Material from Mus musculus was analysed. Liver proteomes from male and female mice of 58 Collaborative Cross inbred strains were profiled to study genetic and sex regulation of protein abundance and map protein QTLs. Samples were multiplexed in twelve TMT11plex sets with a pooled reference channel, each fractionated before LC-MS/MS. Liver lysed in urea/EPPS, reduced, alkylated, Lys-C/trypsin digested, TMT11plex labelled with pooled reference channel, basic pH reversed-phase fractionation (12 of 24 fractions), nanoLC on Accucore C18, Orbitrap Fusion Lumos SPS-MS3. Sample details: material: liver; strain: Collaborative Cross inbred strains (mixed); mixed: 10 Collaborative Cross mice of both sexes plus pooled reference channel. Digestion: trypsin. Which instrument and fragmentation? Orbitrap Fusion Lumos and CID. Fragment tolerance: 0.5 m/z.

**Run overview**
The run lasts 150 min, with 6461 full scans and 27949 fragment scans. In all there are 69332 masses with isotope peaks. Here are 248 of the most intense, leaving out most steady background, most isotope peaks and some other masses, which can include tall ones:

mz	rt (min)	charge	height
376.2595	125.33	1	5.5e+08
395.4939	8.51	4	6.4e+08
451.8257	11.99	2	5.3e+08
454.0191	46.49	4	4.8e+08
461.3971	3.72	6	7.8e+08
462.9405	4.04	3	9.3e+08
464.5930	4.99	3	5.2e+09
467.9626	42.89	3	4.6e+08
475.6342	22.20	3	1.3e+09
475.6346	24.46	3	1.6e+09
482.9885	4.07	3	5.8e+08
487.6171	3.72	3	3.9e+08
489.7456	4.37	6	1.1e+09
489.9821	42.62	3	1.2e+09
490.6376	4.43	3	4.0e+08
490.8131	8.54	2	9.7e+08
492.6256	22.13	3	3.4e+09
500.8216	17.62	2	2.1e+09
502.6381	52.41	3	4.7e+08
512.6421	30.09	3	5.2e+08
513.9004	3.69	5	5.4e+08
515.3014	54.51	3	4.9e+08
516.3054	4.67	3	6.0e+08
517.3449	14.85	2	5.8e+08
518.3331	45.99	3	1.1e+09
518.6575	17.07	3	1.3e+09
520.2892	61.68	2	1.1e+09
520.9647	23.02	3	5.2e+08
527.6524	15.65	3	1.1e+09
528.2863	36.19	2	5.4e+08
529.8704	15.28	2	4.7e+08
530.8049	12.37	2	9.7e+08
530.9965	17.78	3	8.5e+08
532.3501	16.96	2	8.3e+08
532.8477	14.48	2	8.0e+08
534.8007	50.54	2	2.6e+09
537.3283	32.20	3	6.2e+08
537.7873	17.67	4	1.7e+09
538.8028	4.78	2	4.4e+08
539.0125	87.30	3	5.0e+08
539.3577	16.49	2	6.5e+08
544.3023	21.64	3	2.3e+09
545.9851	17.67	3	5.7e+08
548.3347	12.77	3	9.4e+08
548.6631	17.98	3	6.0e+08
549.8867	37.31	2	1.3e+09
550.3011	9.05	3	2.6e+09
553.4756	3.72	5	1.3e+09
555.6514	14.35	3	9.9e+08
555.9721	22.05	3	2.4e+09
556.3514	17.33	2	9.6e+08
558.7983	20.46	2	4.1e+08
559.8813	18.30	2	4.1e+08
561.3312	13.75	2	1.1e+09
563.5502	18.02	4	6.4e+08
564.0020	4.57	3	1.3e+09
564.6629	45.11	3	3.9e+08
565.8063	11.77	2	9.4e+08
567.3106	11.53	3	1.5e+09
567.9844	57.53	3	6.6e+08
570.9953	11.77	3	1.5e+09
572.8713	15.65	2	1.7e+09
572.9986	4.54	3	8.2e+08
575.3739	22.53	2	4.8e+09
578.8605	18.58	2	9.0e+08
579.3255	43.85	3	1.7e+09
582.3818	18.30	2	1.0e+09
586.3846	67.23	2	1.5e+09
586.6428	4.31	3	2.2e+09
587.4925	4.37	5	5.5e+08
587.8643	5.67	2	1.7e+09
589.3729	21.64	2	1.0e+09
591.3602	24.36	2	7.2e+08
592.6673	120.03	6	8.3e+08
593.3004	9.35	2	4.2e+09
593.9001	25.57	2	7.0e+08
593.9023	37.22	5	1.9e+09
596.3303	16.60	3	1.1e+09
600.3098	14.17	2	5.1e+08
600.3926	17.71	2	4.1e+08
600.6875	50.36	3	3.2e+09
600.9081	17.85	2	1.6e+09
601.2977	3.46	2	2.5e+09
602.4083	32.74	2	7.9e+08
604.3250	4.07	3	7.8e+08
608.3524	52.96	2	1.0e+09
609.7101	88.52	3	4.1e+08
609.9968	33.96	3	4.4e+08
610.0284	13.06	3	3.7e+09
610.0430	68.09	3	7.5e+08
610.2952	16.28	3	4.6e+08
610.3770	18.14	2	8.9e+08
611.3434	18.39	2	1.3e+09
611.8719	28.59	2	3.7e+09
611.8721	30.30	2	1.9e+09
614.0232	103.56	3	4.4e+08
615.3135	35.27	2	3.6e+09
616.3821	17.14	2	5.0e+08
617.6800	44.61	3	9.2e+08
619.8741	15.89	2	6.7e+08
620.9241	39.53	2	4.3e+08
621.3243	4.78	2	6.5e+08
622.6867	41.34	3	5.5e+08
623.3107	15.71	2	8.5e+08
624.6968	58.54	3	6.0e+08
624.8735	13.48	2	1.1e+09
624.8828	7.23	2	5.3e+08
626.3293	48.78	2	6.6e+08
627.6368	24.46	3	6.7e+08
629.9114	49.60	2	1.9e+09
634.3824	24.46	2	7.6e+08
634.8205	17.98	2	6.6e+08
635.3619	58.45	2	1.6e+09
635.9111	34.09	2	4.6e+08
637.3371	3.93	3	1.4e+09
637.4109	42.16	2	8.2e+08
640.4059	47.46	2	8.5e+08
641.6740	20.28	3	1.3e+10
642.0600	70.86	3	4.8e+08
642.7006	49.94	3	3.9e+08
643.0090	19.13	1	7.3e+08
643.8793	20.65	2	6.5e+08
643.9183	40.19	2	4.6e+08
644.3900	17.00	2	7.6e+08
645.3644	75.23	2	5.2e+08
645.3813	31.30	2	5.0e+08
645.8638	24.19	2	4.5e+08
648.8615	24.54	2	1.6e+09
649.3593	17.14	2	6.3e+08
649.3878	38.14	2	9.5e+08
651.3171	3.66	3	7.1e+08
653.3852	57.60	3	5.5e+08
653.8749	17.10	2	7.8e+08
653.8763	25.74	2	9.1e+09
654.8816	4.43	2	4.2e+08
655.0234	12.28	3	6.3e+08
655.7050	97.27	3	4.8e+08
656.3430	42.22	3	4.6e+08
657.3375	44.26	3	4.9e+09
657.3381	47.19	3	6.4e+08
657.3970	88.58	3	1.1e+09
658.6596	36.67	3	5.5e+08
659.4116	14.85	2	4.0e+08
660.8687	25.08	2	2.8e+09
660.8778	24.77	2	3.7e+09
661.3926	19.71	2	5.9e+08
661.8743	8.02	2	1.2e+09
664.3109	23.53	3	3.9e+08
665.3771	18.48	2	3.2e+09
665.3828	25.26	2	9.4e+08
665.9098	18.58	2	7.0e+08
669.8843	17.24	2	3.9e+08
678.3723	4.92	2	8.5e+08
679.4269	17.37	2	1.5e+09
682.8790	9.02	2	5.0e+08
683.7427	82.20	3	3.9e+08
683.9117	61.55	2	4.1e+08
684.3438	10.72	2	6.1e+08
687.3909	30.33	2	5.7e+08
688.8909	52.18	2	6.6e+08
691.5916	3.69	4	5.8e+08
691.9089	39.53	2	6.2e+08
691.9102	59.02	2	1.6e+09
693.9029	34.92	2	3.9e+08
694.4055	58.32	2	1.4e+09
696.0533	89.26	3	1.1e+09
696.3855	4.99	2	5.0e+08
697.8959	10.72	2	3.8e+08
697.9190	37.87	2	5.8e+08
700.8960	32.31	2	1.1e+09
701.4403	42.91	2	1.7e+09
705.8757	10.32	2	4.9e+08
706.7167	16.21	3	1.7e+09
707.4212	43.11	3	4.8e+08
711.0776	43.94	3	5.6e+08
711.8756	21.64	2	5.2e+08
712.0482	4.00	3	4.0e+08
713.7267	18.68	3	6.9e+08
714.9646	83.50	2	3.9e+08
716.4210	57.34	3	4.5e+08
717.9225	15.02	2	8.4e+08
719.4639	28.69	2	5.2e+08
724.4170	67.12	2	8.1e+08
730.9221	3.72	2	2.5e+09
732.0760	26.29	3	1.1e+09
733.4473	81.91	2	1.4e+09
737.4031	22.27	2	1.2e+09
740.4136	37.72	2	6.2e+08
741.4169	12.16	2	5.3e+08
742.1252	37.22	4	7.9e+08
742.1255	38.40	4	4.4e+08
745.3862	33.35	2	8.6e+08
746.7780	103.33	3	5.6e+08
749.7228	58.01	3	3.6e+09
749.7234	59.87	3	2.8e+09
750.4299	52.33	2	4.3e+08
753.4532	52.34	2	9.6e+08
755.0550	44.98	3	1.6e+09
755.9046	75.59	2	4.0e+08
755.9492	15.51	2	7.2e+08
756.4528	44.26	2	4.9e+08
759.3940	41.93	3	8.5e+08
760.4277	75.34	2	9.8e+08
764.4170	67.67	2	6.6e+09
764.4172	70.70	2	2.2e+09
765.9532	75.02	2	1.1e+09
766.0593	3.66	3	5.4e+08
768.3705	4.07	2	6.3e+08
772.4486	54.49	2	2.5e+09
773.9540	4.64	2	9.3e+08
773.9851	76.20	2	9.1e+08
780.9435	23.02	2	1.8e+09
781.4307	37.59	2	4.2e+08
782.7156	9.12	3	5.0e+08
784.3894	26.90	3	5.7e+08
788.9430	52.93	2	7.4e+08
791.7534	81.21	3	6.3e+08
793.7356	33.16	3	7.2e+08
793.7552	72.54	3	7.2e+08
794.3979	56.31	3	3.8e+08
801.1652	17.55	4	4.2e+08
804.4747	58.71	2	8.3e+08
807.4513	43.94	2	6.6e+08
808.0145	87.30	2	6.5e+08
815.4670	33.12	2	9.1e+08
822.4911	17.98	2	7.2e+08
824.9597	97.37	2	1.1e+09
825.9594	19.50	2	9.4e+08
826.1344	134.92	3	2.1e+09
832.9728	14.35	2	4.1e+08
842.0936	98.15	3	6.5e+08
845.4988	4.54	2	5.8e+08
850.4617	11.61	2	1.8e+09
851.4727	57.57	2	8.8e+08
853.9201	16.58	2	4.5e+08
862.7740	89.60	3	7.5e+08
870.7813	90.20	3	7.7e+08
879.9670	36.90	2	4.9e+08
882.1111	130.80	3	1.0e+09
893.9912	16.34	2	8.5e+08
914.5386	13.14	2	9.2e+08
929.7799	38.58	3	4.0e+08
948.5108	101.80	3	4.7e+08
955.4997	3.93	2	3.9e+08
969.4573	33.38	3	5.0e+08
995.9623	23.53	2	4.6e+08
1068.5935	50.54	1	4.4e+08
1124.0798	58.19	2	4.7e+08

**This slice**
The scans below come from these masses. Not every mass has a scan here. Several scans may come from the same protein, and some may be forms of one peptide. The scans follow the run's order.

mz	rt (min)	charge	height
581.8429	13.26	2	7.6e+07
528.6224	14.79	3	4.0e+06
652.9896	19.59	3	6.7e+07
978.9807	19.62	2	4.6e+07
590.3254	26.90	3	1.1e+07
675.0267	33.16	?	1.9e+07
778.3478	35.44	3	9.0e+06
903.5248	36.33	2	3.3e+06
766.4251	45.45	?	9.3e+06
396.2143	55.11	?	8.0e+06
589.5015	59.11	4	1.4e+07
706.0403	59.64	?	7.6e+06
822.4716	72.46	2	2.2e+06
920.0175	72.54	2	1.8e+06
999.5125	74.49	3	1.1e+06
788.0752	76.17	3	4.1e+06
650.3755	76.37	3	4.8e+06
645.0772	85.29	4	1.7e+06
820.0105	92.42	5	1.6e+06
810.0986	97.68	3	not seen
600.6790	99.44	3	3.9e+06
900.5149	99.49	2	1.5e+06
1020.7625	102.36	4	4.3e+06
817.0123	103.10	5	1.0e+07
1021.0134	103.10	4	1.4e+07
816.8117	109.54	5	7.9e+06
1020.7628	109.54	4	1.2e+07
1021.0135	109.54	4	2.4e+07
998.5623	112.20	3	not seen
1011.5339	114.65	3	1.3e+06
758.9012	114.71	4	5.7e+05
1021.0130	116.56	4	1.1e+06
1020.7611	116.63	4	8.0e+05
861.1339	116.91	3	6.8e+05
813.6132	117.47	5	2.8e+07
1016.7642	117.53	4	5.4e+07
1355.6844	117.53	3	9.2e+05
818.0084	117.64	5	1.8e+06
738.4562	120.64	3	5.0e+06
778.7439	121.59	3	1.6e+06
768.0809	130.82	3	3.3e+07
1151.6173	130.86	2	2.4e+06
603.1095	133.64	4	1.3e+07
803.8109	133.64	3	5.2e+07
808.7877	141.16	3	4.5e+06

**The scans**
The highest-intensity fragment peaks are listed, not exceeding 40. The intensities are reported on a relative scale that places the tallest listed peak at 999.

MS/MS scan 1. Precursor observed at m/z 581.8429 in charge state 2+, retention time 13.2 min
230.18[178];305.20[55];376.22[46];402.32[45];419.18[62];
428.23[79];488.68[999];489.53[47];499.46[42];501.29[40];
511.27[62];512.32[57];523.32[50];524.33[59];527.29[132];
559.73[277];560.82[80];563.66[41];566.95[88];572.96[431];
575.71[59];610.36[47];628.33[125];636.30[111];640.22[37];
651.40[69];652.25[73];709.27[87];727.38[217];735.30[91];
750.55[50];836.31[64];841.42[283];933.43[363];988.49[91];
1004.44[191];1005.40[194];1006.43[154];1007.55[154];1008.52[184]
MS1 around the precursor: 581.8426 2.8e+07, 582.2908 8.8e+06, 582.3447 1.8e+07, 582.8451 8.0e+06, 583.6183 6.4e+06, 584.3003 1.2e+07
Annotation:
- 305.20: y2-NH3
- 419.18: y3-NH3
- 428.23: b2
- 527.29: b3
- 572.96: parent-H2O^2
- 610.36: b4-H2O
- 628.33: b4
- 636.30: y5
- 727.38: b5
- 735.30: y6
- 836.31: y7
- 841.42: b6
- 988.49: b7
Putative peptide: (tmt)-PTVTVNFR
Est. probability: 99%

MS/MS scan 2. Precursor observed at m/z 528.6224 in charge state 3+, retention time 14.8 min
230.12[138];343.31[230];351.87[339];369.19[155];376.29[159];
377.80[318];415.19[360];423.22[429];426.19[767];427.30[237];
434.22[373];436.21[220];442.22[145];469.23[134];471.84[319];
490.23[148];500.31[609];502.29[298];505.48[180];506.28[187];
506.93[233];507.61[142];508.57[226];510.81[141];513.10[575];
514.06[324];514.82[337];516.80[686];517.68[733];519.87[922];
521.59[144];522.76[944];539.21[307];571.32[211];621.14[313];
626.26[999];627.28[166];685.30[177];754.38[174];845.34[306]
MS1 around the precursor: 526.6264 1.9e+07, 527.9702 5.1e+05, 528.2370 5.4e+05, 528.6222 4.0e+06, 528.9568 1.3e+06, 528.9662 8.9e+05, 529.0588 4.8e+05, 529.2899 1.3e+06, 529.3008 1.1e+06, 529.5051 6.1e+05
Annotation:
- 343.31: b4^2
- 369.19: y3
- 426.19: y4
- 427.30: y4 isotope
- 442.22: b2
- 507.61: y9^2
- 522.76: parent-H2O^3
- 539.21: y5
- 571.32: b3
- 626.26: y6
- 627.28: y6 isotope
- 685.30: b4
- 845.34: b5
Putative peptide: (tmt)-VLENC(cam)LSLGGHR
Est. probability: 99%

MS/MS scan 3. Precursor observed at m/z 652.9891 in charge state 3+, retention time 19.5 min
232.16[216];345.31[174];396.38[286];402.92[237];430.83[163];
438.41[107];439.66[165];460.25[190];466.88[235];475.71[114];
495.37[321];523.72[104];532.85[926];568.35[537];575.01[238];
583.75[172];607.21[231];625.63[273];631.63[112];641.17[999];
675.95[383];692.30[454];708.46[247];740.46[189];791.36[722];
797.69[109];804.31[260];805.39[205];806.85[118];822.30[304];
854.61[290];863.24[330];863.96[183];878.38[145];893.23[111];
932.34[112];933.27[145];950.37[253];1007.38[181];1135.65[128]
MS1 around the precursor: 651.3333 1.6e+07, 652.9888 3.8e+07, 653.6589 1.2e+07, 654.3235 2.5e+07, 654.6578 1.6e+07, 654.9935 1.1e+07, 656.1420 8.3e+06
Annotation:
- 232.16: y2
- 396.38: b5^2
- 439.66: b6^2
- 460.25: y4
- 466.88: y9-H2O^2
- 475.71: y9^2
- 523.72: b8-H2O^2
- 532.85: b8^2
- 568.35: b9^2
- 583.75: y11^2
- 607.21: y5
- 625.63: b10^2
- 675.95: b11^2
- 692.30: b4
- 740.46: b12-H2O^2
- 791.36: b5
- 804.31: y7-H2O
- 806.85: y15^2 or b13^2
- 822.30: y7
- 863.24: b14^2
- 878.38: b6
- 893.23: y8
- 932.34: y9-H2O
- 950.37: y9
- 1007.38: b7
- 1135.65: b9
Putative peptide: (tmt)-DSFIVSEGANTM(ox)DIGR
Est. probability: 99%

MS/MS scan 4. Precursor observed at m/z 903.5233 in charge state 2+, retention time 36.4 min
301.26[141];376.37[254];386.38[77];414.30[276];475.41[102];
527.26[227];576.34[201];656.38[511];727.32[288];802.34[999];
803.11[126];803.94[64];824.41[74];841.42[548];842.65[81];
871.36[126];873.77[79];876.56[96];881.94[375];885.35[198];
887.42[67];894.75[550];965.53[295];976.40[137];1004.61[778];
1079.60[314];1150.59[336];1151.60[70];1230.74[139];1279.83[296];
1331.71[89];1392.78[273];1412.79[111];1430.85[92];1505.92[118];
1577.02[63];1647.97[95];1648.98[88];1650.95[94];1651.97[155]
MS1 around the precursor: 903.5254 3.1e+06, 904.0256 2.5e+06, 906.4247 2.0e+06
Annotation:
- 301.26: b1
- 376.37: y1
- 386.38: a2
- 414.30: b2
- 475.41: y2
- 527.26: b3
- 576.34: y3
- 656.38: b4
- 727.32: b5
- 802.34: y5
- 824.41: b6-NH3
- 841.42: b6
- 894.75: parent-H2O^2
- 965.53: y6
- 1004.61: b7
- 1079.60: y7
- 1150.59: y8
- 1151.60: y8 isotope
- 1230.74: b9
- 1279.83: y9
- 1331.71: b10
- 1392.78: y10
- 1412.79: b11-H2O
- 1430.85: b11
- 1505.92: y11
Putative peptide: (tmt)-AILEANYPETVK(tmt)
Est. probability: 99%

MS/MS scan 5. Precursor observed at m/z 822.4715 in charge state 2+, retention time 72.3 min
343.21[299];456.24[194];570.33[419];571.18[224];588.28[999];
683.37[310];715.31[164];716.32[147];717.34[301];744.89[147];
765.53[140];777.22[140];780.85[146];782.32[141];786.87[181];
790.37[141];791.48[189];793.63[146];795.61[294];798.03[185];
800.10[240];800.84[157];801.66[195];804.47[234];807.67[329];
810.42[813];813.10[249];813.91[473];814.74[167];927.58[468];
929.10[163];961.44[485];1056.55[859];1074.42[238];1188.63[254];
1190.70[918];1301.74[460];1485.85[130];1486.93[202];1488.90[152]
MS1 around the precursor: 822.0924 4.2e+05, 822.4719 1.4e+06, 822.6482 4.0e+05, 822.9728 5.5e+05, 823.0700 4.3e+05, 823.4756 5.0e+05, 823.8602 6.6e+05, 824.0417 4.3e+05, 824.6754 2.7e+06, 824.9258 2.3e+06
Annotation:
- 343.21: b1
- 456.24: b2
- 570.33: b3
- 588.28: y5
- 683.37: b4
- 717.34: y6
- 813.91: parent-H2O^2
- 927.58: b6
- 961.44: y8
- 1056.55: b7
- 1074.42: y9
- 1188.63: y10
- 1301.74: y11
Putative peptide: (tmt)-LLNIMIEPQSTR
Est. probability: 99%

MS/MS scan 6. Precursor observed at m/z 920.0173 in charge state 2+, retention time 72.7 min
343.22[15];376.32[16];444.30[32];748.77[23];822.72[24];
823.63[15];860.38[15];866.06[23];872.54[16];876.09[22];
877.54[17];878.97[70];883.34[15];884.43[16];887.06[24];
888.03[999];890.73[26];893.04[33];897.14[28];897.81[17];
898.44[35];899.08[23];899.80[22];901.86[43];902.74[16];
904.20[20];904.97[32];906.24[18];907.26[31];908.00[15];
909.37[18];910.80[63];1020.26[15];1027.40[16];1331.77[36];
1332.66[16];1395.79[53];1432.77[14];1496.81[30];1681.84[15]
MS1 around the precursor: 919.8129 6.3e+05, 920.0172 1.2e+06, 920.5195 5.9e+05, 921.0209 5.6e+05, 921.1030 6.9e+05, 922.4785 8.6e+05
Annotation:
- 376.32: y1
- 444.30: b2
- 1395.79: y9
- 1496.81: y10
Putative peptide: (tmt)-LTPQM(ox)FQQLMK(tmt)
Est. probability: 90%

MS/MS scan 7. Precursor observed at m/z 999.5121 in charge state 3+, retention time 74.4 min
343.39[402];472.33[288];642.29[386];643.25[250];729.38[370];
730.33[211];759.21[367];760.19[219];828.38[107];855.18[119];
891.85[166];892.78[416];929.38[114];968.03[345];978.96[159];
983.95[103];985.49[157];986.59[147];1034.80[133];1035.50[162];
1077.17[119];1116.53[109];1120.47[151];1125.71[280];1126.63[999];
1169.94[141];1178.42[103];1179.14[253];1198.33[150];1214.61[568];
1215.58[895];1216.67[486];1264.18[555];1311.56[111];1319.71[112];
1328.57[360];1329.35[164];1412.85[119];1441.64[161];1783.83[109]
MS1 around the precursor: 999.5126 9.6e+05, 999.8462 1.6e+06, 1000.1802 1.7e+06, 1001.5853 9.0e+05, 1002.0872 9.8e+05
Annotation:
- 343.39: y3
- 472.33: y4
- 642.29: y6
- 729.38: y7
- 730.33: y7 isotope
- 759.21: b5
- 760.19: b5 isotope
- 828.38: y8
- 891.85: b15^2 or y18^2
- 929.38: y9
- 1034.80: b18^2
- 1125.71: b20-H2O^2
- 1178.42: b21^2
- 1214.61: y12 or b9
- 1311.56: b10
Putative peptide: (tmt)-DTQGQPQMVPVSGDLGEVTVSGLEPAR
Est. probability: 90%

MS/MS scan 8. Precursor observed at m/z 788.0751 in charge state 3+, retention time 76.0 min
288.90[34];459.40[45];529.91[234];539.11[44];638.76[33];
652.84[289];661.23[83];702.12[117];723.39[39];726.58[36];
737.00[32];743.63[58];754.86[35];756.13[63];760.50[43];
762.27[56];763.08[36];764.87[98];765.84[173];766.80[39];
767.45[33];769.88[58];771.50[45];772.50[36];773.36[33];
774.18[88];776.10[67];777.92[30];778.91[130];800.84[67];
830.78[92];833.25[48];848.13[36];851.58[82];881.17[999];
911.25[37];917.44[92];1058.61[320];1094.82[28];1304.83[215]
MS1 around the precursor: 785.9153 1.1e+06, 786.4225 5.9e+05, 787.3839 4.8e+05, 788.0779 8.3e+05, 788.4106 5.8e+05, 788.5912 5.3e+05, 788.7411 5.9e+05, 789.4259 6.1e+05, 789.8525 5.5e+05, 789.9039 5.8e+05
Annotation:
- 529.91: y9^2
- 652.84: b10^2
- 661.23: y5
- 723.39: y12^2
- 762.27: y6
- 763.08: y6 isotope
- 765.84: b12^2
- 800.84: b13^2
- 833.25: y7
- 851.58: b14^2
- 917.44: b7
- 1058.61: y9
- 1094.82: b18^2
- 1304.83: b10
Putative peptide: (tmt)-LGGMETVC(cam)QVPQATPEFLR
Est. probability: 90%

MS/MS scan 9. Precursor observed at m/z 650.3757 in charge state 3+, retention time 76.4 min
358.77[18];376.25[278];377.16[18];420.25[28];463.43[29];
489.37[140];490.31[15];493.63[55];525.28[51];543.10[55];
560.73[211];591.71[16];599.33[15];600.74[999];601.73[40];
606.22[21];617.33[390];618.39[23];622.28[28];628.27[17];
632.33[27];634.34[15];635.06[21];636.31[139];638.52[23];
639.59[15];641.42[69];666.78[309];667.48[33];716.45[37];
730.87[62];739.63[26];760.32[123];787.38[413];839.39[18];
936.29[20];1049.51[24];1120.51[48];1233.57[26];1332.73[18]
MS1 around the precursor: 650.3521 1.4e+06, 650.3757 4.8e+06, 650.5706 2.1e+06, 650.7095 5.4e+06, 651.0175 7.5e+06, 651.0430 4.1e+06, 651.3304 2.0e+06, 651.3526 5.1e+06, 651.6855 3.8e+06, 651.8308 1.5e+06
Annotation:
- 376.25: y1
- 377.16: y1 isotope
- 489.37: y2
- 490.31: y2 isotope
- 525.28: b7^2
- 560.73: b8^2
- 617.33: y3 or b9^2
- 666.78: b10^2
- 716.45: y4
- 730.87: b11^2
- 787.38: b12^2
- 1049.51: b7
- 1120.51: b8
- 1233.57: b9
- 1332.73: b10
Putative peptide: (tmt)-TNFDNDIALVQLK(tmt)
Est. probability: 99%

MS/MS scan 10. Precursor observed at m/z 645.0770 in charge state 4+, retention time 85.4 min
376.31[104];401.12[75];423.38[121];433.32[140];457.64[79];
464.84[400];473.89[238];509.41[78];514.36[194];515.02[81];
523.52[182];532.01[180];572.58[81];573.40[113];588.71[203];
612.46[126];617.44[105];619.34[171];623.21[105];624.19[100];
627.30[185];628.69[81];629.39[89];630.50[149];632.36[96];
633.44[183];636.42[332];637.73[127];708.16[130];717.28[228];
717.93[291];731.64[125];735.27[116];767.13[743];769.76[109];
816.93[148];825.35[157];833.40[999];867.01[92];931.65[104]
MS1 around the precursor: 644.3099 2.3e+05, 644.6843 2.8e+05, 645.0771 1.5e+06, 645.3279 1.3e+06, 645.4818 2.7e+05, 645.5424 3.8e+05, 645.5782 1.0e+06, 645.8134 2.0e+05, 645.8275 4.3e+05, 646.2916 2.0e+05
Annotation:
- 376.31: y1
- 401.12: y5^2
- 423.38: b5^2
- 457.64: y6^2
- 473.89: b6^2
- 523.52: b7^2 or y7^2
- 717.28: y10^2 or b10^2
- 767.13: y11^2 or b11^2
- 867.01: y13^2
- 931.65: y14^2
Putative peptide: (tmt)-AHMFETVVEC(cam)VMLC(cam)HGAK(tmt)
Est. probability: 99%

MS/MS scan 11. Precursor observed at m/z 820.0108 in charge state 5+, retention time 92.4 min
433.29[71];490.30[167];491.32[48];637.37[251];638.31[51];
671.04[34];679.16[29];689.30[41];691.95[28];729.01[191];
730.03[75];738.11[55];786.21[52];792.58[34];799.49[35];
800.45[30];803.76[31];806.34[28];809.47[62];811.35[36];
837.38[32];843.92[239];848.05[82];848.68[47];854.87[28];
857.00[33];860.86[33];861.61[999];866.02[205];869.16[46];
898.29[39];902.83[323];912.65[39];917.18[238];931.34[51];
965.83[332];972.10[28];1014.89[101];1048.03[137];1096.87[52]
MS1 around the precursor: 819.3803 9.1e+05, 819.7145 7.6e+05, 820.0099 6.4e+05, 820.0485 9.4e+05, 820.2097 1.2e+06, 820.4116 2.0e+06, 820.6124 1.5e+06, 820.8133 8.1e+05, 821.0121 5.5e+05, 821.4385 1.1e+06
Annotation:
- 433.29: y2
- 490.30: y3 or b2
- 637.37: y4
- 638.31: y4 isotope
- 729.01: b11-H2O^2
- 809.47: y6
Putative peptide: (tmt)-M(ox)LHFQEAATTVPPM(ox)C(cam)LLPNSHYEQVMTAFGGK(tmt)
Est. probability: 40%
Alternative assignments: (tmt)-MLHFQEAATTVPPM(ox)C(cam)LLPNSHYEQVM(ox)TAFGGK(tmt) (confidence 25%); (tmt)-M(ox)LHFQEAATTVPPMC(cam)LLPNSHYEQVM(ox)TAFGGK(tmt) (confidence 20%)
The peaks do not settle the modification site.

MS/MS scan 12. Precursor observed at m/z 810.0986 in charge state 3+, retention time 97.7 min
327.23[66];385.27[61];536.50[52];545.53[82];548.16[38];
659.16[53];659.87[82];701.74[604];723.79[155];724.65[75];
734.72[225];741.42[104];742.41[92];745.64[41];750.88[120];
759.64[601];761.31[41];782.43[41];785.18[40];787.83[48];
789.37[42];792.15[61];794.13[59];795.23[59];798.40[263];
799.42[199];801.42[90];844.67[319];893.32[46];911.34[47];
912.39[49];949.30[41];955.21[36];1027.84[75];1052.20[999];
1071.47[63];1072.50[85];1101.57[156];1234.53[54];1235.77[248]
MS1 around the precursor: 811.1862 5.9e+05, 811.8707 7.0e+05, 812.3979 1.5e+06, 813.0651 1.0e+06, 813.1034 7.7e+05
Annotation:
- 545.53: b7^2 or y5
- 723.79: b10^2
- 741.42: y7
- 759.64: b11^2
- 798.40: y8
- 844.67: b13^2
- 911.34: y9
- 1027.84: b17^2
- 1072.50: b7-NH3
Putative peptide: (tmt)-EHQNFFGLDEALGPVAVSLR
Est. probability: 90%

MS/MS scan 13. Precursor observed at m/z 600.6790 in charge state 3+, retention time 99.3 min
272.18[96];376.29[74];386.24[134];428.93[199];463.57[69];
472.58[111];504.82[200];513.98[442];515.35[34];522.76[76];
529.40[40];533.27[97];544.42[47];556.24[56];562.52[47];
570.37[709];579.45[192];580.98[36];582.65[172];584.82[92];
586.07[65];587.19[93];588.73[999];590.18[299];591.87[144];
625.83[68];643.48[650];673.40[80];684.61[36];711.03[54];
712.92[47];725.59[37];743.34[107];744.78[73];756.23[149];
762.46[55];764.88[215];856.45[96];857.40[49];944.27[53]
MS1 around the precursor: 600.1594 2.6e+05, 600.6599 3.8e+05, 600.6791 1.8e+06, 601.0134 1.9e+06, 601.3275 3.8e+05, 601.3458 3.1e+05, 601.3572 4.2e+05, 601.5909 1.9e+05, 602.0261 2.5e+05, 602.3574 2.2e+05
Annotation:
- 272.18: y2
- 386.24: y3
- 428.93: b6^2 or y7^2
- 472.58: y8^2 or b7^2
- 513.98: y4 or b8-H2O^2
- 515.35: b3-H2O
- 522.76: b8^2
- 529.40: y9^2
- 533.27: b3
- 570.37: b9-H2O^2
- 579.45: b9^2
- 586.07: y10^2
- 643.48: y5
- 743.34: b5
- 756.23: y6
- 764.88: b12^2
- 856.45: b6
- 944.27: y8
Putative peptide: (tmt)-FGVPLLSTLEQNPR
Est. probability: 99%

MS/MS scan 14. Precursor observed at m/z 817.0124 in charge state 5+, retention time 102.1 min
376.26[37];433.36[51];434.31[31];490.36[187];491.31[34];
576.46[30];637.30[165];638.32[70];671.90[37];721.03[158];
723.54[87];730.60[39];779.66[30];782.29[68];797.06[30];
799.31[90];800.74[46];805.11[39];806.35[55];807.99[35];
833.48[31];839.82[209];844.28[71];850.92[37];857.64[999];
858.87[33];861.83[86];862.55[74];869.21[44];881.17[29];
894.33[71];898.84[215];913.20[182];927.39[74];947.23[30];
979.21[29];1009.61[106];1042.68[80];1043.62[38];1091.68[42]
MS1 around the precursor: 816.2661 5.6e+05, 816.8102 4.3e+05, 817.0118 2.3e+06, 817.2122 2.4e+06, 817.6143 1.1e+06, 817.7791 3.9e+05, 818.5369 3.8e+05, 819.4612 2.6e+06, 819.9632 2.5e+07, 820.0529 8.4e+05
Annotation:
- 376.26: y1
- 433.36: y2
- 490.36: y3 or b2
- 637.30: y4
- 638.32: y4 isotope
- 730.60: y11^2
Putative peptide: (tmt)-M(ox)LHFQEAATTVPPMC(cam)LLPNSHYEQVMTAFGGK(tmt) picked at isotope +1
Est. probability: 35%
Alternative assignments: (tmt)-MLHFQEAATTVPPM(ox)C(cam)LLPNSHYEQVMTAFGGK(tmt) picked at isotope +1 (confidence 25%); (tmt)-MLHFQEAATTVPPMC(cam)LLPNSHYEQVM(ox)TAFGGK(tmt) picked at isotope +1 (confidence 20%); something unlisted (confidence 20%)
The peaks do not settle the modification site.

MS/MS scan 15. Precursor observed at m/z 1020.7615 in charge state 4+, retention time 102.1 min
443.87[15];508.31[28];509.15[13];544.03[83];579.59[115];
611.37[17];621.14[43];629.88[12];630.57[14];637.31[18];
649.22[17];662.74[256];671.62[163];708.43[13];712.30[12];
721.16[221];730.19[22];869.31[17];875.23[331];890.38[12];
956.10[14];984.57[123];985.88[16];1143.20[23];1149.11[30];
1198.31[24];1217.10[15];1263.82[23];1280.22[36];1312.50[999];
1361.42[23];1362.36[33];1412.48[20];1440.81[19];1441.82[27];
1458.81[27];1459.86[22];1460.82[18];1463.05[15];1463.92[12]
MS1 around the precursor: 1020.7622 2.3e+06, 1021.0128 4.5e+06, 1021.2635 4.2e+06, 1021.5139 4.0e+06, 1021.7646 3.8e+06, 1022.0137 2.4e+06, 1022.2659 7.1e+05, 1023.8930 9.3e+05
Annotation:
- 508.31: b6^2
- 544.03: b7^2
- 579.59: b8^2
- 671.62: b10-H2O^2
- 721.16: b11-H2O^2
- 875.23: y21^3
- 1149.11: y18^2
- 1312.50: y10
- 1361.42: y22^2
- 1441.82: b11-NH3
- 1458.81: b11
- 1459.86: b11 isotope
Putative peptide: (tmt)-MLHFQEAATTVPPMC(cam)LLPNSHYEQVM(ox)TAFGGK(tmt)
Est. probability: 65%
Alternative assignments: (tmt)-MLHFQEAATTVPPM(ox)C(cam)LLPNSHYEQVMTAFGGK(tmt) (confidence 20%)
The peaks do not settle the modification site.

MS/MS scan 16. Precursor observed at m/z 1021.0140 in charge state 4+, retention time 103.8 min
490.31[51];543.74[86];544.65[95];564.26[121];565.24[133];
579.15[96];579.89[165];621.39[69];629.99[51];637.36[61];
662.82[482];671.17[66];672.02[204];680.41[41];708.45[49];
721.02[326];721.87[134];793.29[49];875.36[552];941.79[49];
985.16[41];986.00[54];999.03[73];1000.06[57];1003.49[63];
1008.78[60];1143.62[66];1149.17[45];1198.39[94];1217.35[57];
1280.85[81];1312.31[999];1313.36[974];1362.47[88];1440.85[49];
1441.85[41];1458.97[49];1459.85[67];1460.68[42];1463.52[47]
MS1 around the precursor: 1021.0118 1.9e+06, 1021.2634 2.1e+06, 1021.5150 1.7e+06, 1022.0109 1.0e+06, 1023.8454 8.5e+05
Annotation:
- 490.31: y3
- 543.74: b7^2
- 579.15: b8^2
- 629.99: b9^2
- 637.36: y4
- 680.41: b10^2
- 708.45: y5
- 721.02: b11-H2O^2
- 941.79: y23^3
- 999.03: y25^3
- 1149.17: y18^2
Putative peptide: (tmt)-MLHFQEAATTVPPMC(cam)LLPNSHYEQVM(ox)TAFGGK(tmt) picked at isotope +1
Est. probability: 45%
Alternative assignments: (tmt)-MLHFQEAATTVPPM(ox)C(cam)LLPNSHYEQVMTAFGGK(tmt) picked at isotope +1 (confidence 35%); something unlisted (confidence 20%)
The peaks do not settle the modification site.

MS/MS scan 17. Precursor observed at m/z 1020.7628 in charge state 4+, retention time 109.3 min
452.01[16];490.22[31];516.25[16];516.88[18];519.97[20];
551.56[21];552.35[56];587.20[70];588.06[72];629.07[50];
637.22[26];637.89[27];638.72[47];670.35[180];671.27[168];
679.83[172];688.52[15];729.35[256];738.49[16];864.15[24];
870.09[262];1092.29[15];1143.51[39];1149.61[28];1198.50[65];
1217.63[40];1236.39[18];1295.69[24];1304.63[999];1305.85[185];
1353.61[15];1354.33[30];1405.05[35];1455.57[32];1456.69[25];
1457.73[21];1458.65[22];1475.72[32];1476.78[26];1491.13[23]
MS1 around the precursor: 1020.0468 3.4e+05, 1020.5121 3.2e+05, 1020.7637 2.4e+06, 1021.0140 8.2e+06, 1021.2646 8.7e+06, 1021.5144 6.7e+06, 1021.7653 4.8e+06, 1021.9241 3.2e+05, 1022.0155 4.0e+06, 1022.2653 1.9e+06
Annotation:
- 587.20: b8^2
- 637.22: y4
- 637.89: b9^2
- 670.35: y16^3
- 1149.61: y9-H2O
Putative peptide: (tmt)-M(ox)LHFQEAATTVPPMC(cam)LLPNSHYEQVMTAFGGK(tmt)
Est. probability: 85%
Alternative assignments: something unlisted (confidence 15%)

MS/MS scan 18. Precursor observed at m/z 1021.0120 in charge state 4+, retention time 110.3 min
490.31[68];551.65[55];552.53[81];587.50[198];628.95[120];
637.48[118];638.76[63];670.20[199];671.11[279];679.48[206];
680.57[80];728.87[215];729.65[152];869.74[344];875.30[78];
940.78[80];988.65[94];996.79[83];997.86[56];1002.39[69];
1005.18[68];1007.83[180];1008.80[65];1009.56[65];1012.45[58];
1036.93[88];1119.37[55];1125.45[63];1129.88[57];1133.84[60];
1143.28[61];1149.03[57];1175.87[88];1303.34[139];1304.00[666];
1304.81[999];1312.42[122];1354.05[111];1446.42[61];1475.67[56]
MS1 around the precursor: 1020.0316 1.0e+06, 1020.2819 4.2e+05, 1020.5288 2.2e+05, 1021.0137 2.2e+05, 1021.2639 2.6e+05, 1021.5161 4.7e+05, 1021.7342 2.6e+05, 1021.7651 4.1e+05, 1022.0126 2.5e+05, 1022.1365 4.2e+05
Annotation:
- 587.50: b8^2
- 637.48: y4
- 670.20: y16^3
- 869.74: y21^3
- 940.78: y7
- 1036.93: b16^2
- 1304.00: y21^2
Putative peptide: (tmt)-M(ox)LHFQEAATTVPPMC(cam)LLPNSHYEQVMTAFGGK(tmt) picked at isotope +1
Est. probability: 40%
Alternative assignments: (tmt)-M(ox)LHFQEAATTVPPMC(cam)LLPN(deam)SHYEQVMTAFGGK(tmt) (confidence 10%); something unlisted (confidence 50%)
Deamidation and a 13C precursor both add about 1 Da.

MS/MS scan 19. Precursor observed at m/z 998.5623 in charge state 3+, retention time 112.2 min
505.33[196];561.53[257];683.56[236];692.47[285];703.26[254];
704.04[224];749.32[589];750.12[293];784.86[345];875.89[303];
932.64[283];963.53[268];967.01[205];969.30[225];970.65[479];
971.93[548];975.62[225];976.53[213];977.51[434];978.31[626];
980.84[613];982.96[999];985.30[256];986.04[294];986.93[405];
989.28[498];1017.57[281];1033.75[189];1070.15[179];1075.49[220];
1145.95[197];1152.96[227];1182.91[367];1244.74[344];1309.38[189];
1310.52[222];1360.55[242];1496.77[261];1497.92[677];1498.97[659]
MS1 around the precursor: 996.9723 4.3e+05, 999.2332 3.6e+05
Annotation:
- 505.33: b7^2
- 692.47: b10^2 or y12-NH3^2
- 749.32: y13^2 or b11^2
- 875.89: b14^2
- 932.64: b15^2
- 989.28: b16^2
- 1017.57: y8
- 1075.49: b18^2
- 1244.74: y10
- 1496.77: b11
- 1497.92: y13
- 1498.97: y13 isotope
Putative peptide: (tmt)-GVPLEHFITC(cam)IPGVNIATAQNGVK(tmt)
Est. probability: 90%

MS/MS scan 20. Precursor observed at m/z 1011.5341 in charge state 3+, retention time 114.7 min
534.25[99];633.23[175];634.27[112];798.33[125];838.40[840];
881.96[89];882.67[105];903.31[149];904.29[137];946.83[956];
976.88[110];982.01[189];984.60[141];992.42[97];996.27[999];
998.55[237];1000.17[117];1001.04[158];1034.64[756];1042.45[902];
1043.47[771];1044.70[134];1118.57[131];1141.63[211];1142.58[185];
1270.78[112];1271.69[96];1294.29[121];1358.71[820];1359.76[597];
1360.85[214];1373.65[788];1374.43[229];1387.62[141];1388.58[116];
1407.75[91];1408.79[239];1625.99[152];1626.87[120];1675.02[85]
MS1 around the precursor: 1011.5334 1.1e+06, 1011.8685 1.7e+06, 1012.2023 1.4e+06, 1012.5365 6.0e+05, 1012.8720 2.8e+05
Annotation:
- 798.33: y7 or y21^3
- 838.40: y15^2
- 881.96: b14^2
- 903.31: b6
- 946.83: b15^2
- 996.27: b16^2
- 998.55: b7-H2O
- 1000.17: y18-H2O^2
- 1042.45: y9
- 1118.57: b18^2
- 1141.63: y10
- 1142.58: y10 isotope
- 1270.78: y11
- 1271.69: y11 isotope
- 1358.71: b10
- 1359.76: b10 isotope
- 1373.65: y24^2 or b23^2
- 1407.75: y12
- 1625.99: b13
- 1626.87: b13 isotope
- 1675.02: y15
Putative peptide: (tmt)-GC(cam)PPYVINLDPAVHEVPFPANIDIR
Est. probability: 90%

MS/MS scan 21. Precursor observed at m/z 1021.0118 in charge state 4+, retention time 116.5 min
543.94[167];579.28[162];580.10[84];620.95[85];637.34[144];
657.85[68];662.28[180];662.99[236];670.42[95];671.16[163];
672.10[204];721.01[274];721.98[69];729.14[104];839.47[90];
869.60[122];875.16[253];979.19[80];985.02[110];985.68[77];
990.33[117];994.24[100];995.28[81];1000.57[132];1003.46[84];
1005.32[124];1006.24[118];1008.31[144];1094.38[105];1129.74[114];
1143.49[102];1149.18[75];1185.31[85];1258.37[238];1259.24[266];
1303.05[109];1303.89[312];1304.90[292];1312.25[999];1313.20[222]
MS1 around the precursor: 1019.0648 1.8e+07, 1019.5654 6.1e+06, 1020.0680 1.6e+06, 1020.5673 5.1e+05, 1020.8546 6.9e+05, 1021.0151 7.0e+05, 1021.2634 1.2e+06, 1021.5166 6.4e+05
Annotation: none made
Putative peptide: no reliable match

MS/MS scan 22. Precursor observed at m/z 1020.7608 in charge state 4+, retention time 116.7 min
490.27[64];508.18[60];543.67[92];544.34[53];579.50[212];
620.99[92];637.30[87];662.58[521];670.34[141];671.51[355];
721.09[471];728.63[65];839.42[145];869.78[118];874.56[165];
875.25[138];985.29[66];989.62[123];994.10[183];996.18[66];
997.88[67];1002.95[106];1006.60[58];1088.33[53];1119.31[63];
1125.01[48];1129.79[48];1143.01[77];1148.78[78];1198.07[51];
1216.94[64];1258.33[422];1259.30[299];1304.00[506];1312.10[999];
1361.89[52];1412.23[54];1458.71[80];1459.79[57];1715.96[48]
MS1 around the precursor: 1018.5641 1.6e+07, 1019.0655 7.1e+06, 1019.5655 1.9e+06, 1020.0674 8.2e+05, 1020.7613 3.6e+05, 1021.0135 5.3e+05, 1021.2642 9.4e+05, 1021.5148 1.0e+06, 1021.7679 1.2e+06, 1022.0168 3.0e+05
Annotation:
- 490.27: y3
- 508.18: b6^2
- 543.67: b7^2
- 579.50: b8^2
- 620.99: b9-H2O^2
- 637.30: y4
- 670.34: y16^3
- 671.51: b10-H2O^2
- 874.56: b21^3
- 1125.01: b27^3
- 1148.78: b28^3
- 1258.33: b9
- 1259.30: b9 isotope
- 1312.10: y21^2
- 1458.71: b11
Putative peptide: (tmt)-MLHFQEAATTVPPM(ox)C(cam)LLPNSHYEQVMTAFGGK(tmt)
Est. probability: 45%
Alternative assignments: (tmt)-MLHFQEAATTVPPMC(cam)LLPNSHYEQVM(ox)TAFGGK(tmt) (confidence 40%); something unlisted (confidence 15%)
The peaks do not settle the modification site.

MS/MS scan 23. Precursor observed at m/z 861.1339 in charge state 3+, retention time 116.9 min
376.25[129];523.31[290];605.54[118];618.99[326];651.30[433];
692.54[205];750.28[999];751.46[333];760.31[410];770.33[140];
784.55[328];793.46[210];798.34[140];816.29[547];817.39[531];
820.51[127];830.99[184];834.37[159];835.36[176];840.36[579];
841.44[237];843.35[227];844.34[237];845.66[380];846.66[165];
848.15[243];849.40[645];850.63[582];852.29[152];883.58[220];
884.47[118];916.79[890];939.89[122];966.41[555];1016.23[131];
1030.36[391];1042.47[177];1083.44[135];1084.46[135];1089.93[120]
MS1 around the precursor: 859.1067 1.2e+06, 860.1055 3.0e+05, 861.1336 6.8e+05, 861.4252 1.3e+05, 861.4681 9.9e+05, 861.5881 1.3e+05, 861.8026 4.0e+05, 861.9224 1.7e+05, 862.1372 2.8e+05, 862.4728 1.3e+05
Annotation:
- 376.25: y1
- 523.31: y2
- 618.99: b9^2
- 651.30: y3
- 692.54: b10^2
- 750.28: y4
- 751.46: y4 isotope
- 770.33: y11^2
- 793.46: b12^2
- 798.34: b5-H2O
- 816.29: b5
- 835.36: y12^2
- 849.40: y5
- 883.58: y13^2
- 916.79: b14^2
- 966.41: b15^2
- 1030.36: b16^2
- 1042.47: b7
- 1083.44: y7
Putative peptide: (tmt)-LSWTVPEGHFDSFVVQFK(tmt)
Est. probability: 99%

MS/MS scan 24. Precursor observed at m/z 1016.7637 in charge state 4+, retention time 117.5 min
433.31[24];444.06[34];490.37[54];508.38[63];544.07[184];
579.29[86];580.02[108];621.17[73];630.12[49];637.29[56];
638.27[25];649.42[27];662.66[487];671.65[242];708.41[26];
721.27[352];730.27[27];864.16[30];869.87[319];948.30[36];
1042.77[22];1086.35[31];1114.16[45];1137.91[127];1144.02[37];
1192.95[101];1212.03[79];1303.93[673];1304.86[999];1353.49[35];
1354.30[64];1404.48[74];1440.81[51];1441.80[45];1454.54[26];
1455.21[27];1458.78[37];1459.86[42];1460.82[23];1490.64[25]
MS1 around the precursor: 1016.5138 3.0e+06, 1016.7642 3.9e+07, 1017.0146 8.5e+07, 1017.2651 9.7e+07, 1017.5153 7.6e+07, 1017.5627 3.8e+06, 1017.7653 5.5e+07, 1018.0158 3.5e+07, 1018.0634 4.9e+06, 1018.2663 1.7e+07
Against scan 17, the neutral mass is about 16.00 Da lighter. The peaks in common include scan 17's y4. Moved by the same mass, divided by the ion's charge: that scan's b8^2 to 579.29, b9^2 to 630.12.
Annotation:
- 433.31: y2
- 444.06: b5^2
- 490.37: y3
- 508.38: b6^2
- 544.07: b7^2
- 579.29: b8^2
- 630.12: b9^2
- 637.29: y4
- 638.27: y4 isotope
- 671.65: b10-H2O^2
- 708.41: y5
- 869.87: y21^3
- 1303.93: y21^2
- 1353.49: y22^2
- 1454.54: y24^2
- 1458.78: b11
- 1459.86: y11
- 1460.82: y11 isotope
Putative peptide: (tmt)-MLHFQEAATTVPPMC(cam)LLPNSHYEQVMTAFGGK(tmt)
Est. probability: 90%

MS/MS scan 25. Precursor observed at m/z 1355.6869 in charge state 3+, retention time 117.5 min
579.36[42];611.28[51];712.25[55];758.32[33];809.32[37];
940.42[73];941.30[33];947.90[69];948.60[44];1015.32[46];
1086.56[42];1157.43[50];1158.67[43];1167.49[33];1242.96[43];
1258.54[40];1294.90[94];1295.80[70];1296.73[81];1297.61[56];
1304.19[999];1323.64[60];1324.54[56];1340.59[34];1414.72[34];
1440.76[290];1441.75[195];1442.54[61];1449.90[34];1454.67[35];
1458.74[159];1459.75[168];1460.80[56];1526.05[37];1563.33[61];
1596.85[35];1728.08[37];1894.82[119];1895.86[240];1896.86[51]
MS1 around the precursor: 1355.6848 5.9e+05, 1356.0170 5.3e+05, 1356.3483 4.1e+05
Compared with scan 24, the neutral mass is about 1.01 Da heavier. Shared peaks include scan 24's b8^2, b11, y11, y21^2 and y24^2.
Annotation:
- 579.36: b8^2
- 611.28: b3
- 758.32: b4
- 809.32: y6
- 940.42: y7
- 941.30: y7 isotope
- 948.60: y15^2
- 1015.32: b6
- 1086.56: b7
- 1157.43: b8
- 1167.49: y9
- 1258.54: b9
- 1296.73: y10
- 1297.61: y10 isotope
- 1304.19: y21^2
- 1440.76: b23-H2O^2 or b11-H2O
- 1449.90: b23^2
- 1454.67: y24^2
- 1458.74: b11
- 1459.75: y11
- 1460.80: y11 isotope
- 1563.33: b25^2
- 1596.85: y12
- 1728.08: y29^2
- 1895.86: y15
- 1896.86: y15 isotope
Putative peptide: (tmt)-MLHFQEAATTVPPMC(cam)LLPN(deam)SHYEQVMTAFGGK(tmt)
Est. probability: 80%
Alternative assignments: (tmt)-MLHFQEAATTVPPMC(cam)LLPNSHYEQVMTAFGGK(tmt) picked at isotope +1 (confidence 5%)
Deamidation and a 13C precursor both add about 1 Da.

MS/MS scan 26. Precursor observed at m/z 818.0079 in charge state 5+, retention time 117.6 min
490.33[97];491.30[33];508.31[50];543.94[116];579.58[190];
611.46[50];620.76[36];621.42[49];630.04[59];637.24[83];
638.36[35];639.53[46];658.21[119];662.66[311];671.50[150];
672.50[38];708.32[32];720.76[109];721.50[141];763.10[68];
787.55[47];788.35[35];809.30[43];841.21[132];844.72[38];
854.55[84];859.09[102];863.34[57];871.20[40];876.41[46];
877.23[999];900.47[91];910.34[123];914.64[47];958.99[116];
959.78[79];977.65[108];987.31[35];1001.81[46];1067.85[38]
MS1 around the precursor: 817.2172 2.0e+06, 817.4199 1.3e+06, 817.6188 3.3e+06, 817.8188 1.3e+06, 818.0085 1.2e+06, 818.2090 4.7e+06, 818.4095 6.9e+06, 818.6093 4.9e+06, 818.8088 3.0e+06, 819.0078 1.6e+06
Annotation:
- 490.33: y3
- 491.30: y3 isotope
- 508.31: b6^2
- 543.94: b7^2
- 579.58: b8^2
- 611.46: b3
- 637.24: y4
- 638.36: y4 isotope
- 671.50: y16-H2O^3 or b10-H2O^2
- 708.32: y5
- 877.23: y21^3
- 958.99: y15^2
Putative peptide: (tmt)-MLHFQEAATTVPPMC(cam)LLPNSHYEQVMTAFGGK(tmt), carrying a sodium ion in place of a proton (+21.982 Da) at an undetermined site
Est. probability: 40%
Alternative assignments: something unlisted (confidence 60%)

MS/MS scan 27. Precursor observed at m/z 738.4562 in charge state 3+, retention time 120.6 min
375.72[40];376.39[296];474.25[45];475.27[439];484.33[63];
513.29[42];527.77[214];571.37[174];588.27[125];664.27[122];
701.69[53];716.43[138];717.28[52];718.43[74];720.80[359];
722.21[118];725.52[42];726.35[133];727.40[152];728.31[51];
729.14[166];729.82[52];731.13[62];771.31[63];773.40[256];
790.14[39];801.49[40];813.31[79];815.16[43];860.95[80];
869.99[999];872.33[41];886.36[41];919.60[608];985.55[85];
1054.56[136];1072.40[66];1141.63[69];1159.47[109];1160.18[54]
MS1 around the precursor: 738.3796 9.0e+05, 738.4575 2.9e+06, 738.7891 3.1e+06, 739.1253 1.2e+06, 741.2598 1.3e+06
Annotation:
- 475.27: y2
- 527.77: y8^2 or b8-H2O^2
- 571.37: y9^2 or b9-H2O^2
- 588.27: y3
- 664.27: b11^2
- 716.43: y4
- 717.28: y4 isotope
- 720.80: b12^2
- 722.21: y12^2
- 773.40: y5
- 813.31: b14^2
- 815.16: y14^2
- 860.95: b15-H2O^2
- 869.99: b15^2
- 872.33: b6
- 886.36: y6
- 919.60: b16^2
- 985.55: b7
- 1054.56: y8
- 1072.40: b8
- 1141.63: y9
- 1159.47: b9
Putative peptide: (tmt)-LLESVTLSSPALGQLVK(tmt)
Est. probability: 99%

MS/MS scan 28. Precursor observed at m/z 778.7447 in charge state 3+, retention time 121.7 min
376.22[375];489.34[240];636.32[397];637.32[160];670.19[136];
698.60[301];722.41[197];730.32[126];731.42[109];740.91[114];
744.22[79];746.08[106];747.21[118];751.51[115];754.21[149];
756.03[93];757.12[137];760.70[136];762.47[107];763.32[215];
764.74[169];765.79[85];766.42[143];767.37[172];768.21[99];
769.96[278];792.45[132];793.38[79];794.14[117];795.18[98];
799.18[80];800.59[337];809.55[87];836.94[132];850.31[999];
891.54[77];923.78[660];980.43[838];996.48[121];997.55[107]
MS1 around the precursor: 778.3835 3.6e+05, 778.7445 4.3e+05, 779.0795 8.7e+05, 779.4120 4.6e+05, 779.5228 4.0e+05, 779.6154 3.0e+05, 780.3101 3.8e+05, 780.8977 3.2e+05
Annotation:
- 376.22: y1
- 489.34: y2
- 636.32: y3
- 637.32: y3 isotope
- 670.19: y11^2 or b10^2
- 698.60: b11^2
- 792.45: y5
- 793.38: y5 isotope
- 800.59: b13^2
- 850.31: b14^2
- 923.78: b15^2
- 980.43: b16^2
- 996.48: y7 or b6
Putative peptide: (tmt)-W(diox)QFASDGGDIGFGVFLK(tmt)
Est. probability: 30%
Alternative assignments: something unlisted (confidence 70%)

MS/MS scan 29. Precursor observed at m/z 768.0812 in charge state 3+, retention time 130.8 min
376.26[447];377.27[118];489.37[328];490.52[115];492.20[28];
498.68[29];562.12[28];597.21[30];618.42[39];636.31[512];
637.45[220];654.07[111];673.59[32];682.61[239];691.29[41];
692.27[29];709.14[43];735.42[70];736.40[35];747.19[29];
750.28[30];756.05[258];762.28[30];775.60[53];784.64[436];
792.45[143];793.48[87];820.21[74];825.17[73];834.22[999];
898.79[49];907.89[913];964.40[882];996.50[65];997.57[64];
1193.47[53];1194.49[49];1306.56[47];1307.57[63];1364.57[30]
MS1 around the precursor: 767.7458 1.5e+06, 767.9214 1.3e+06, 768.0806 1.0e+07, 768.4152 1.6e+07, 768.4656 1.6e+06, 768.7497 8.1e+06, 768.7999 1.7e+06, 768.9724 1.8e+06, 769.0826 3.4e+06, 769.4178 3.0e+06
Annotation:
- 376.26: y1
- 377.27: y1 isotope
- 489.37: y2
- 490.52: y2 isotope
- 498.68: y7^2
- 597.21: b9^2
- 618.42: y3-H2O
- 636.31: y3
- 637.45: y3 isotope
- 654.07: b10^2
- 682.61: b11^2
- 691.29: b3
- 735.42: y4
- 736.40: y4 isotope
- 756.05: b12^2
- 784.64: b13^2
- 792.45: y5
- 793.48: y5 isotope
- 834.22: b14^2
- 907.89: b15^2
- 964.40: b6
- 996.50: y7
- 1193.47: b9
- 1194.49: b9 isotope
- 1306.56: b10
Putative peptide: (tmt)-WQFASDGGDIGFGVFLK(tmt)
Est. probability: 99%

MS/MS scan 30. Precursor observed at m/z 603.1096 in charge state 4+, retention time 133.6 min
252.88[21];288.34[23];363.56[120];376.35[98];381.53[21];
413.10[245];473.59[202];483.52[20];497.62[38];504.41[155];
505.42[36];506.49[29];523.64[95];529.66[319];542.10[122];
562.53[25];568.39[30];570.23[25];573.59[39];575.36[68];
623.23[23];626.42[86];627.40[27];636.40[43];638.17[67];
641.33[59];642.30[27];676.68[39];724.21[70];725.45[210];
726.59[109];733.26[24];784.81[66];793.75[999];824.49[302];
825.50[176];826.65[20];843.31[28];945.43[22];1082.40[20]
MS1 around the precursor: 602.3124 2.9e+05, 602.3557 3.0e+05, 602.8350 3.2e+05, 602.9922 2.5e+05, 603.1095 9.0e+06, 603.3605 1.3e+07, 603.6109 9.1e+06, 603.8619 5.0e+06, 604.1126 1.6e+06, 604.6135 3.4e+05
Annotation:
- 252.88: y2^2
- 288.34: y3^2
- 363.56: b5^2
- 376.35: y1
- 413.10: b6^2
- 473.59: y6^2
- 504.41: y2
- 505.42: y2 isotope
- 529.66: y7^2
- 568.39: b9^2
- 573.59: y8^2
- 575.36: y3
- 626.42: b4
- 627.40: b4 isotope
- 638.17: y9^2
- 676.68: b11^2
- 725.45: b5
- 726.59: b5 isotope
- 793.75: y12^2
- 824.49: b6
- 825.50: b6 isotope
- 945.43: y6
Putative peptide: (tmt)-LIAVVVPDVESLPSWAQK(tmt)
Est. probability: 99%

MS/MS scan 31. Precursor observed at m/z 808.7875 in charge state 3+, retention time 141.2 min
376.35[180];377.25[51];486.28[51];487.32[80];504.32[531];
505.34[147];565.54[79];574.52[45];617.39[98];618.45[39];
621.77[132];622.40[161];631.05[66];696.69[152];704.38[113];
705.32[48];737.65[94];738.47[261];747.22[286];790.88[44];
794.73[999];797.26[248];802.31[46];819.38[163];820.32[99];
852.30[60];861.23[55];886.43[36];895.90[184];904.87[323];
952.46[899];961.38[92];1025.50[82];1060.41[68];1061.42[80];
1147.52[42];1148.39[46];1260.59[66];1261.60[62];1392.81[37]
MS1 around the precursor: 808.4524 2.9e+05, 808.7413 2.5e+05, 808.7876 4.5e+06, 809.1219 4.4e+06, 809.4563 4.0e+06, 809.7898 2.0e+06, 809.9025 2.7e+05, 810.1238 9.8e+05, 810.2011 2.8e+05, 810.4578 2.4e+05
Annotation:
- 376.35: y1
- 377.25: y1 isotope
- 486.28: y2-H2O
- 487.32: y2-NH3
- 504.32: y2
- 505.34: y2 isotope
- 617.39: y3
- 618.45: y3 isotope
- 621.77: b9-H2O^2
- 696.69: b10^2
- 704.38: y4 or b4
- 747.22: b11^2
- 794.73: b12-H2O^2
- 819.38: y5
- 820.32: y5 isotope
- 895.90: b14-H2O^2 or b14-NH3^2
- 904.87: b14^2
- 952.46: b15-H2O^2
- 961.38: b15^2
- 1025.50: b16^2
- 1060.41: b7
- 1147.52: b8
- 1260.59: b9
- 1261.60: b9 isotope
Putative peptide: (tmt)-LDVFENISLMTLDSLQK(tmt)
Est. probability: 99%

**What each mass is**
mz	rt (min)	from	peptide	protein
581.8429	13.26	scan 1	(tmt)-PTVTVNFR	Eif4g1
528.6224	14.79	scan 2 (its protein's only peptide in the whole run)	(tmt)-VLENC(cam)LSLGGHR	Wdr91 (rests on one peptide)
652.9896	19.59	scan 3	(tmt)-DSFIVSEGANTM(ox)DIGR	Hacl1
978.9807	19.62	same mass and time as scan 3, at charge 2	(tmt)-DSFIVSEGANTM(ox)DIGR	Hacl1
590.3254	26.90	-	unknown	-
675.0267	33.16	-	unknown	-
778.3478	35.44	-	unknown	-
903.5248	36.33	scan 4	(tmt)-AILEANYPETVK(tmt)	Sec14l4
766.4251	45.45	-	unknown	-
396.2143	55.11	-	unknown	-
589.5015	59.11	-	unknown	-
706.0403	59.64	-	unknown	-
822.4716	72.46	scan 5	(tmt)-LLNIMIEPQSTR	Hacl1
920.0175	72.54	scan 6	(tmt)-LTPQM(ox)FQQLMK(tmt)	Eif4g1
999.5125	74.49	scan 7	(tmt)-DTQGQPQMVPVSGDLGEVTVSGLEPAR	Tnxb
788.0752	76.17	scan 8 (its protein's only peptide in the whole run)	(tmt)-LGGMETVC(cam)QVPQATPEFLR	Scyl3 (rests on one peptide)
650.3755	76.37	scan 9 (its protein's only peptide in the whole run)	(tmt)-TNFDNDIALVQLK(tmt)	C1s1 (or a close relative) (rests on one peptide)
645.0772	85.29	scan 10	(tmt)-AHMFETVVEC(cam)VMLC(cam)HGAK(tmt)	Acsl1
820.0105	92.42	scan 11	(tmt)-M(ox)LHFQEAATTVPPM(ox)C(cam)LLPNSHYEQVMTAFGGK(tmt) (site uncertain)	Hacl1
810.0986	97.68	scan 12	(tmt)-EHQNFFGLDEALGPVAVSLR	Sipa1
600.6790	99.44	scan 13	(tmt)-FGVPLLSTLEQNPR	Tnxb
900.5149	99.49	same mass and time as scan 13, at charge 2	(tmt)-FGVPLLSTLEQNPR	Tnxb
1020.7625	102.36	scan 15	(tmt)-MLHFQEAATTVPPMC(cam)LLPNSHYEQVM(ox)TAFGGK(tmt) (site uncertain)	Hacl1
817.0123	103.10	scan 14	(tmt)-M(ox)LHFQEAATTVPPMC(cam)LLPNSHYEQVMTAFGGK(tmt) picked at isotope +1 (only a guess)	Hacl1, if the peptide is right
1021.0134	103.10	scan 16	(tmt)-MLHFQEAATTVPPMC(cam)LLPNSHYEQVM(ox)TAFGGK(tmt) picked at isotope +1 (site uncertain)	Hacl1
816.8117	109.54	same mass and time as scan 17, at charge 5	(tmt)-M(ox)LHFQEAATTVPPMC(cam)LLPNSHYEQVMTAFGGK(tmt)	Hacl1
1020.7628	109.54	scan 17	(tmt)-M(ox)LHFQEAATTVPPMC(cam)LLPNSHYEQVMTAFGGK(tmt)	Hacl1
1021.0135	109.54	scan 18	(tmt)-M(ox)LHFQEAATTVPPMC(cam)LLPNSHYEQVMTAFGGK(tmt) picked at isotope +1 (only a guess)	Hacl1, if the peptide is right
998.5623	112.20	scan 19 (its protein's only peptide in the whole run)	(tmt)-GVPLEHFITC(cam)IPGVNIATAQNGVK(tmt)	Marf1 (rests on one peptide)
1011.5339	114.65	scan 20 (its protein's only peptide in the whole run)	(tmt)-GC(cam)PPYVINLDPAVHEVPFPANIDIR	Gpn1 (rests on one peptide)
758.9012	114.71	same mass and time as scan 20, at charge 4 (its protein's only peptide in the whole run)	(tmt)-GC(cam)PPYVINLDPAVHEVPFPANIDIR	Gpn1 (rests on one peptide)
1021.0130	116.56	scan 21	unknown	-
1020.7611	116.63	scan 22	(tmt)-MLHFQEAATTVPPM(ox)C(cam)LLPNSHYEQVMTAFGGK(tmt) (site uncertain)	Hacl1
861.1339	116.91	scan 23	(tmt)-LSWTVPEGHFDSFVVQFK(tmt)	Tnxb
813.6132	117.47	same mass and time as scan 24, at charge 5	(tmt)-MLHFQEAATTVPPMC(cam)LLPNSHYEQVMTAFGGK(tmt)	Hacl1
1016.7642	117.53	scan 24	(tmt)-MLHFQEAATTVPPMC(cam)LLPNSHYEQVMTAFGGK(tmt)	Hacl1
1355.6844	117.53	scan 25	(tmt)-MLHFQEAATTVPPMC(cam)LLPN(deam)SHYEQVMTAFGGK(tmt) (uncertain)	Hacl1
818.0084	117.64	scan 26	(tmt)-MLHFQEAATTVPPMC(cam)LLPNSHYEQVMTAFGGK(tmt) plus a sodium ion in place of a proton (+21.982 Da), site not determined (only a guess)	Hacl1, if the peptide is right
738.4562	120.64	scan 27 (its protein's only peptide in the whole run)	(tmt)-LLESVTLSSPALGQLVK(tmt)	Elmo3 (rests on one peptide)
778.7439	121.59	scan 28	(tmt)-W(diox)QFASDGGDIGFGVFLK(tmt) (only a guess)	Sec14l4, if the peptide is right
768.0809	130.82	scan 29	(tmt)-WQFASDGGDIGFGVFLK(tmt)	Sec14l4
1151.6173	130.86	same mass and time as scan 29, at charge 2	(tmt)-WQFASDGGDIGFGVFLK(tmt)	Sec14l4
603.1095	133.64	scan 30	(tmt)-LIAVVVPDVESLPSWAQK(tmt)	Acsl1
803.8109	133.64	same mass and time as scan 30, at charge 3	(tmt)-LIAVVVPDVESLPSWAQK(tmt)	Acsl1
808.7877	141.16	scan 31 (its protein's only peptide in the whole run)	(tmt)-LDVFENISLMTLDSLQK(tmt)	Cyp4f15 (rests on one peptide)

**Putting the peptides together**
- Scans 1 and 6: 2 peptides of Eukaryotic translation initiation factor 4 gamma 1 (Eif4g1, Q6NZJ6). These scans cover residues 775-785 and 837-844 of its 1600 residues.
- Scans 3, 5, 11, 15, 16, 17, 22, 24 and 25: 3 peptides of 2-hydroxyacyl-CoA lyase 1 (Hacl1, Q9QXE0). These scans cover residues 394-409, 500-531 and 557-568 of its 581 residues. Scans 14, 18 and 26 may belong here too.
- Scans 4 and 29: 2 peptides of SEC14-like protein 4 (Sec14l4, Q8R0F9). These scans cover residues 176-187 and 305-321 of its 403 residues. Scan 28 may belong here too.
- Scans 7, 13 and 23: 3 peptides of Tenascin XB (Tnxb, A0A5F8MPH8). These scans cover residues 2015-2032, 3414-3440 and 3801-3814 of its 4356 residues.
- Scans 10 and 30: 2 peptides of Long-chain-fatty-acid--CoA ligase 1 (Acsl1, P41216). These scans cover residues 324-341 and 598-615 of its 699 residues.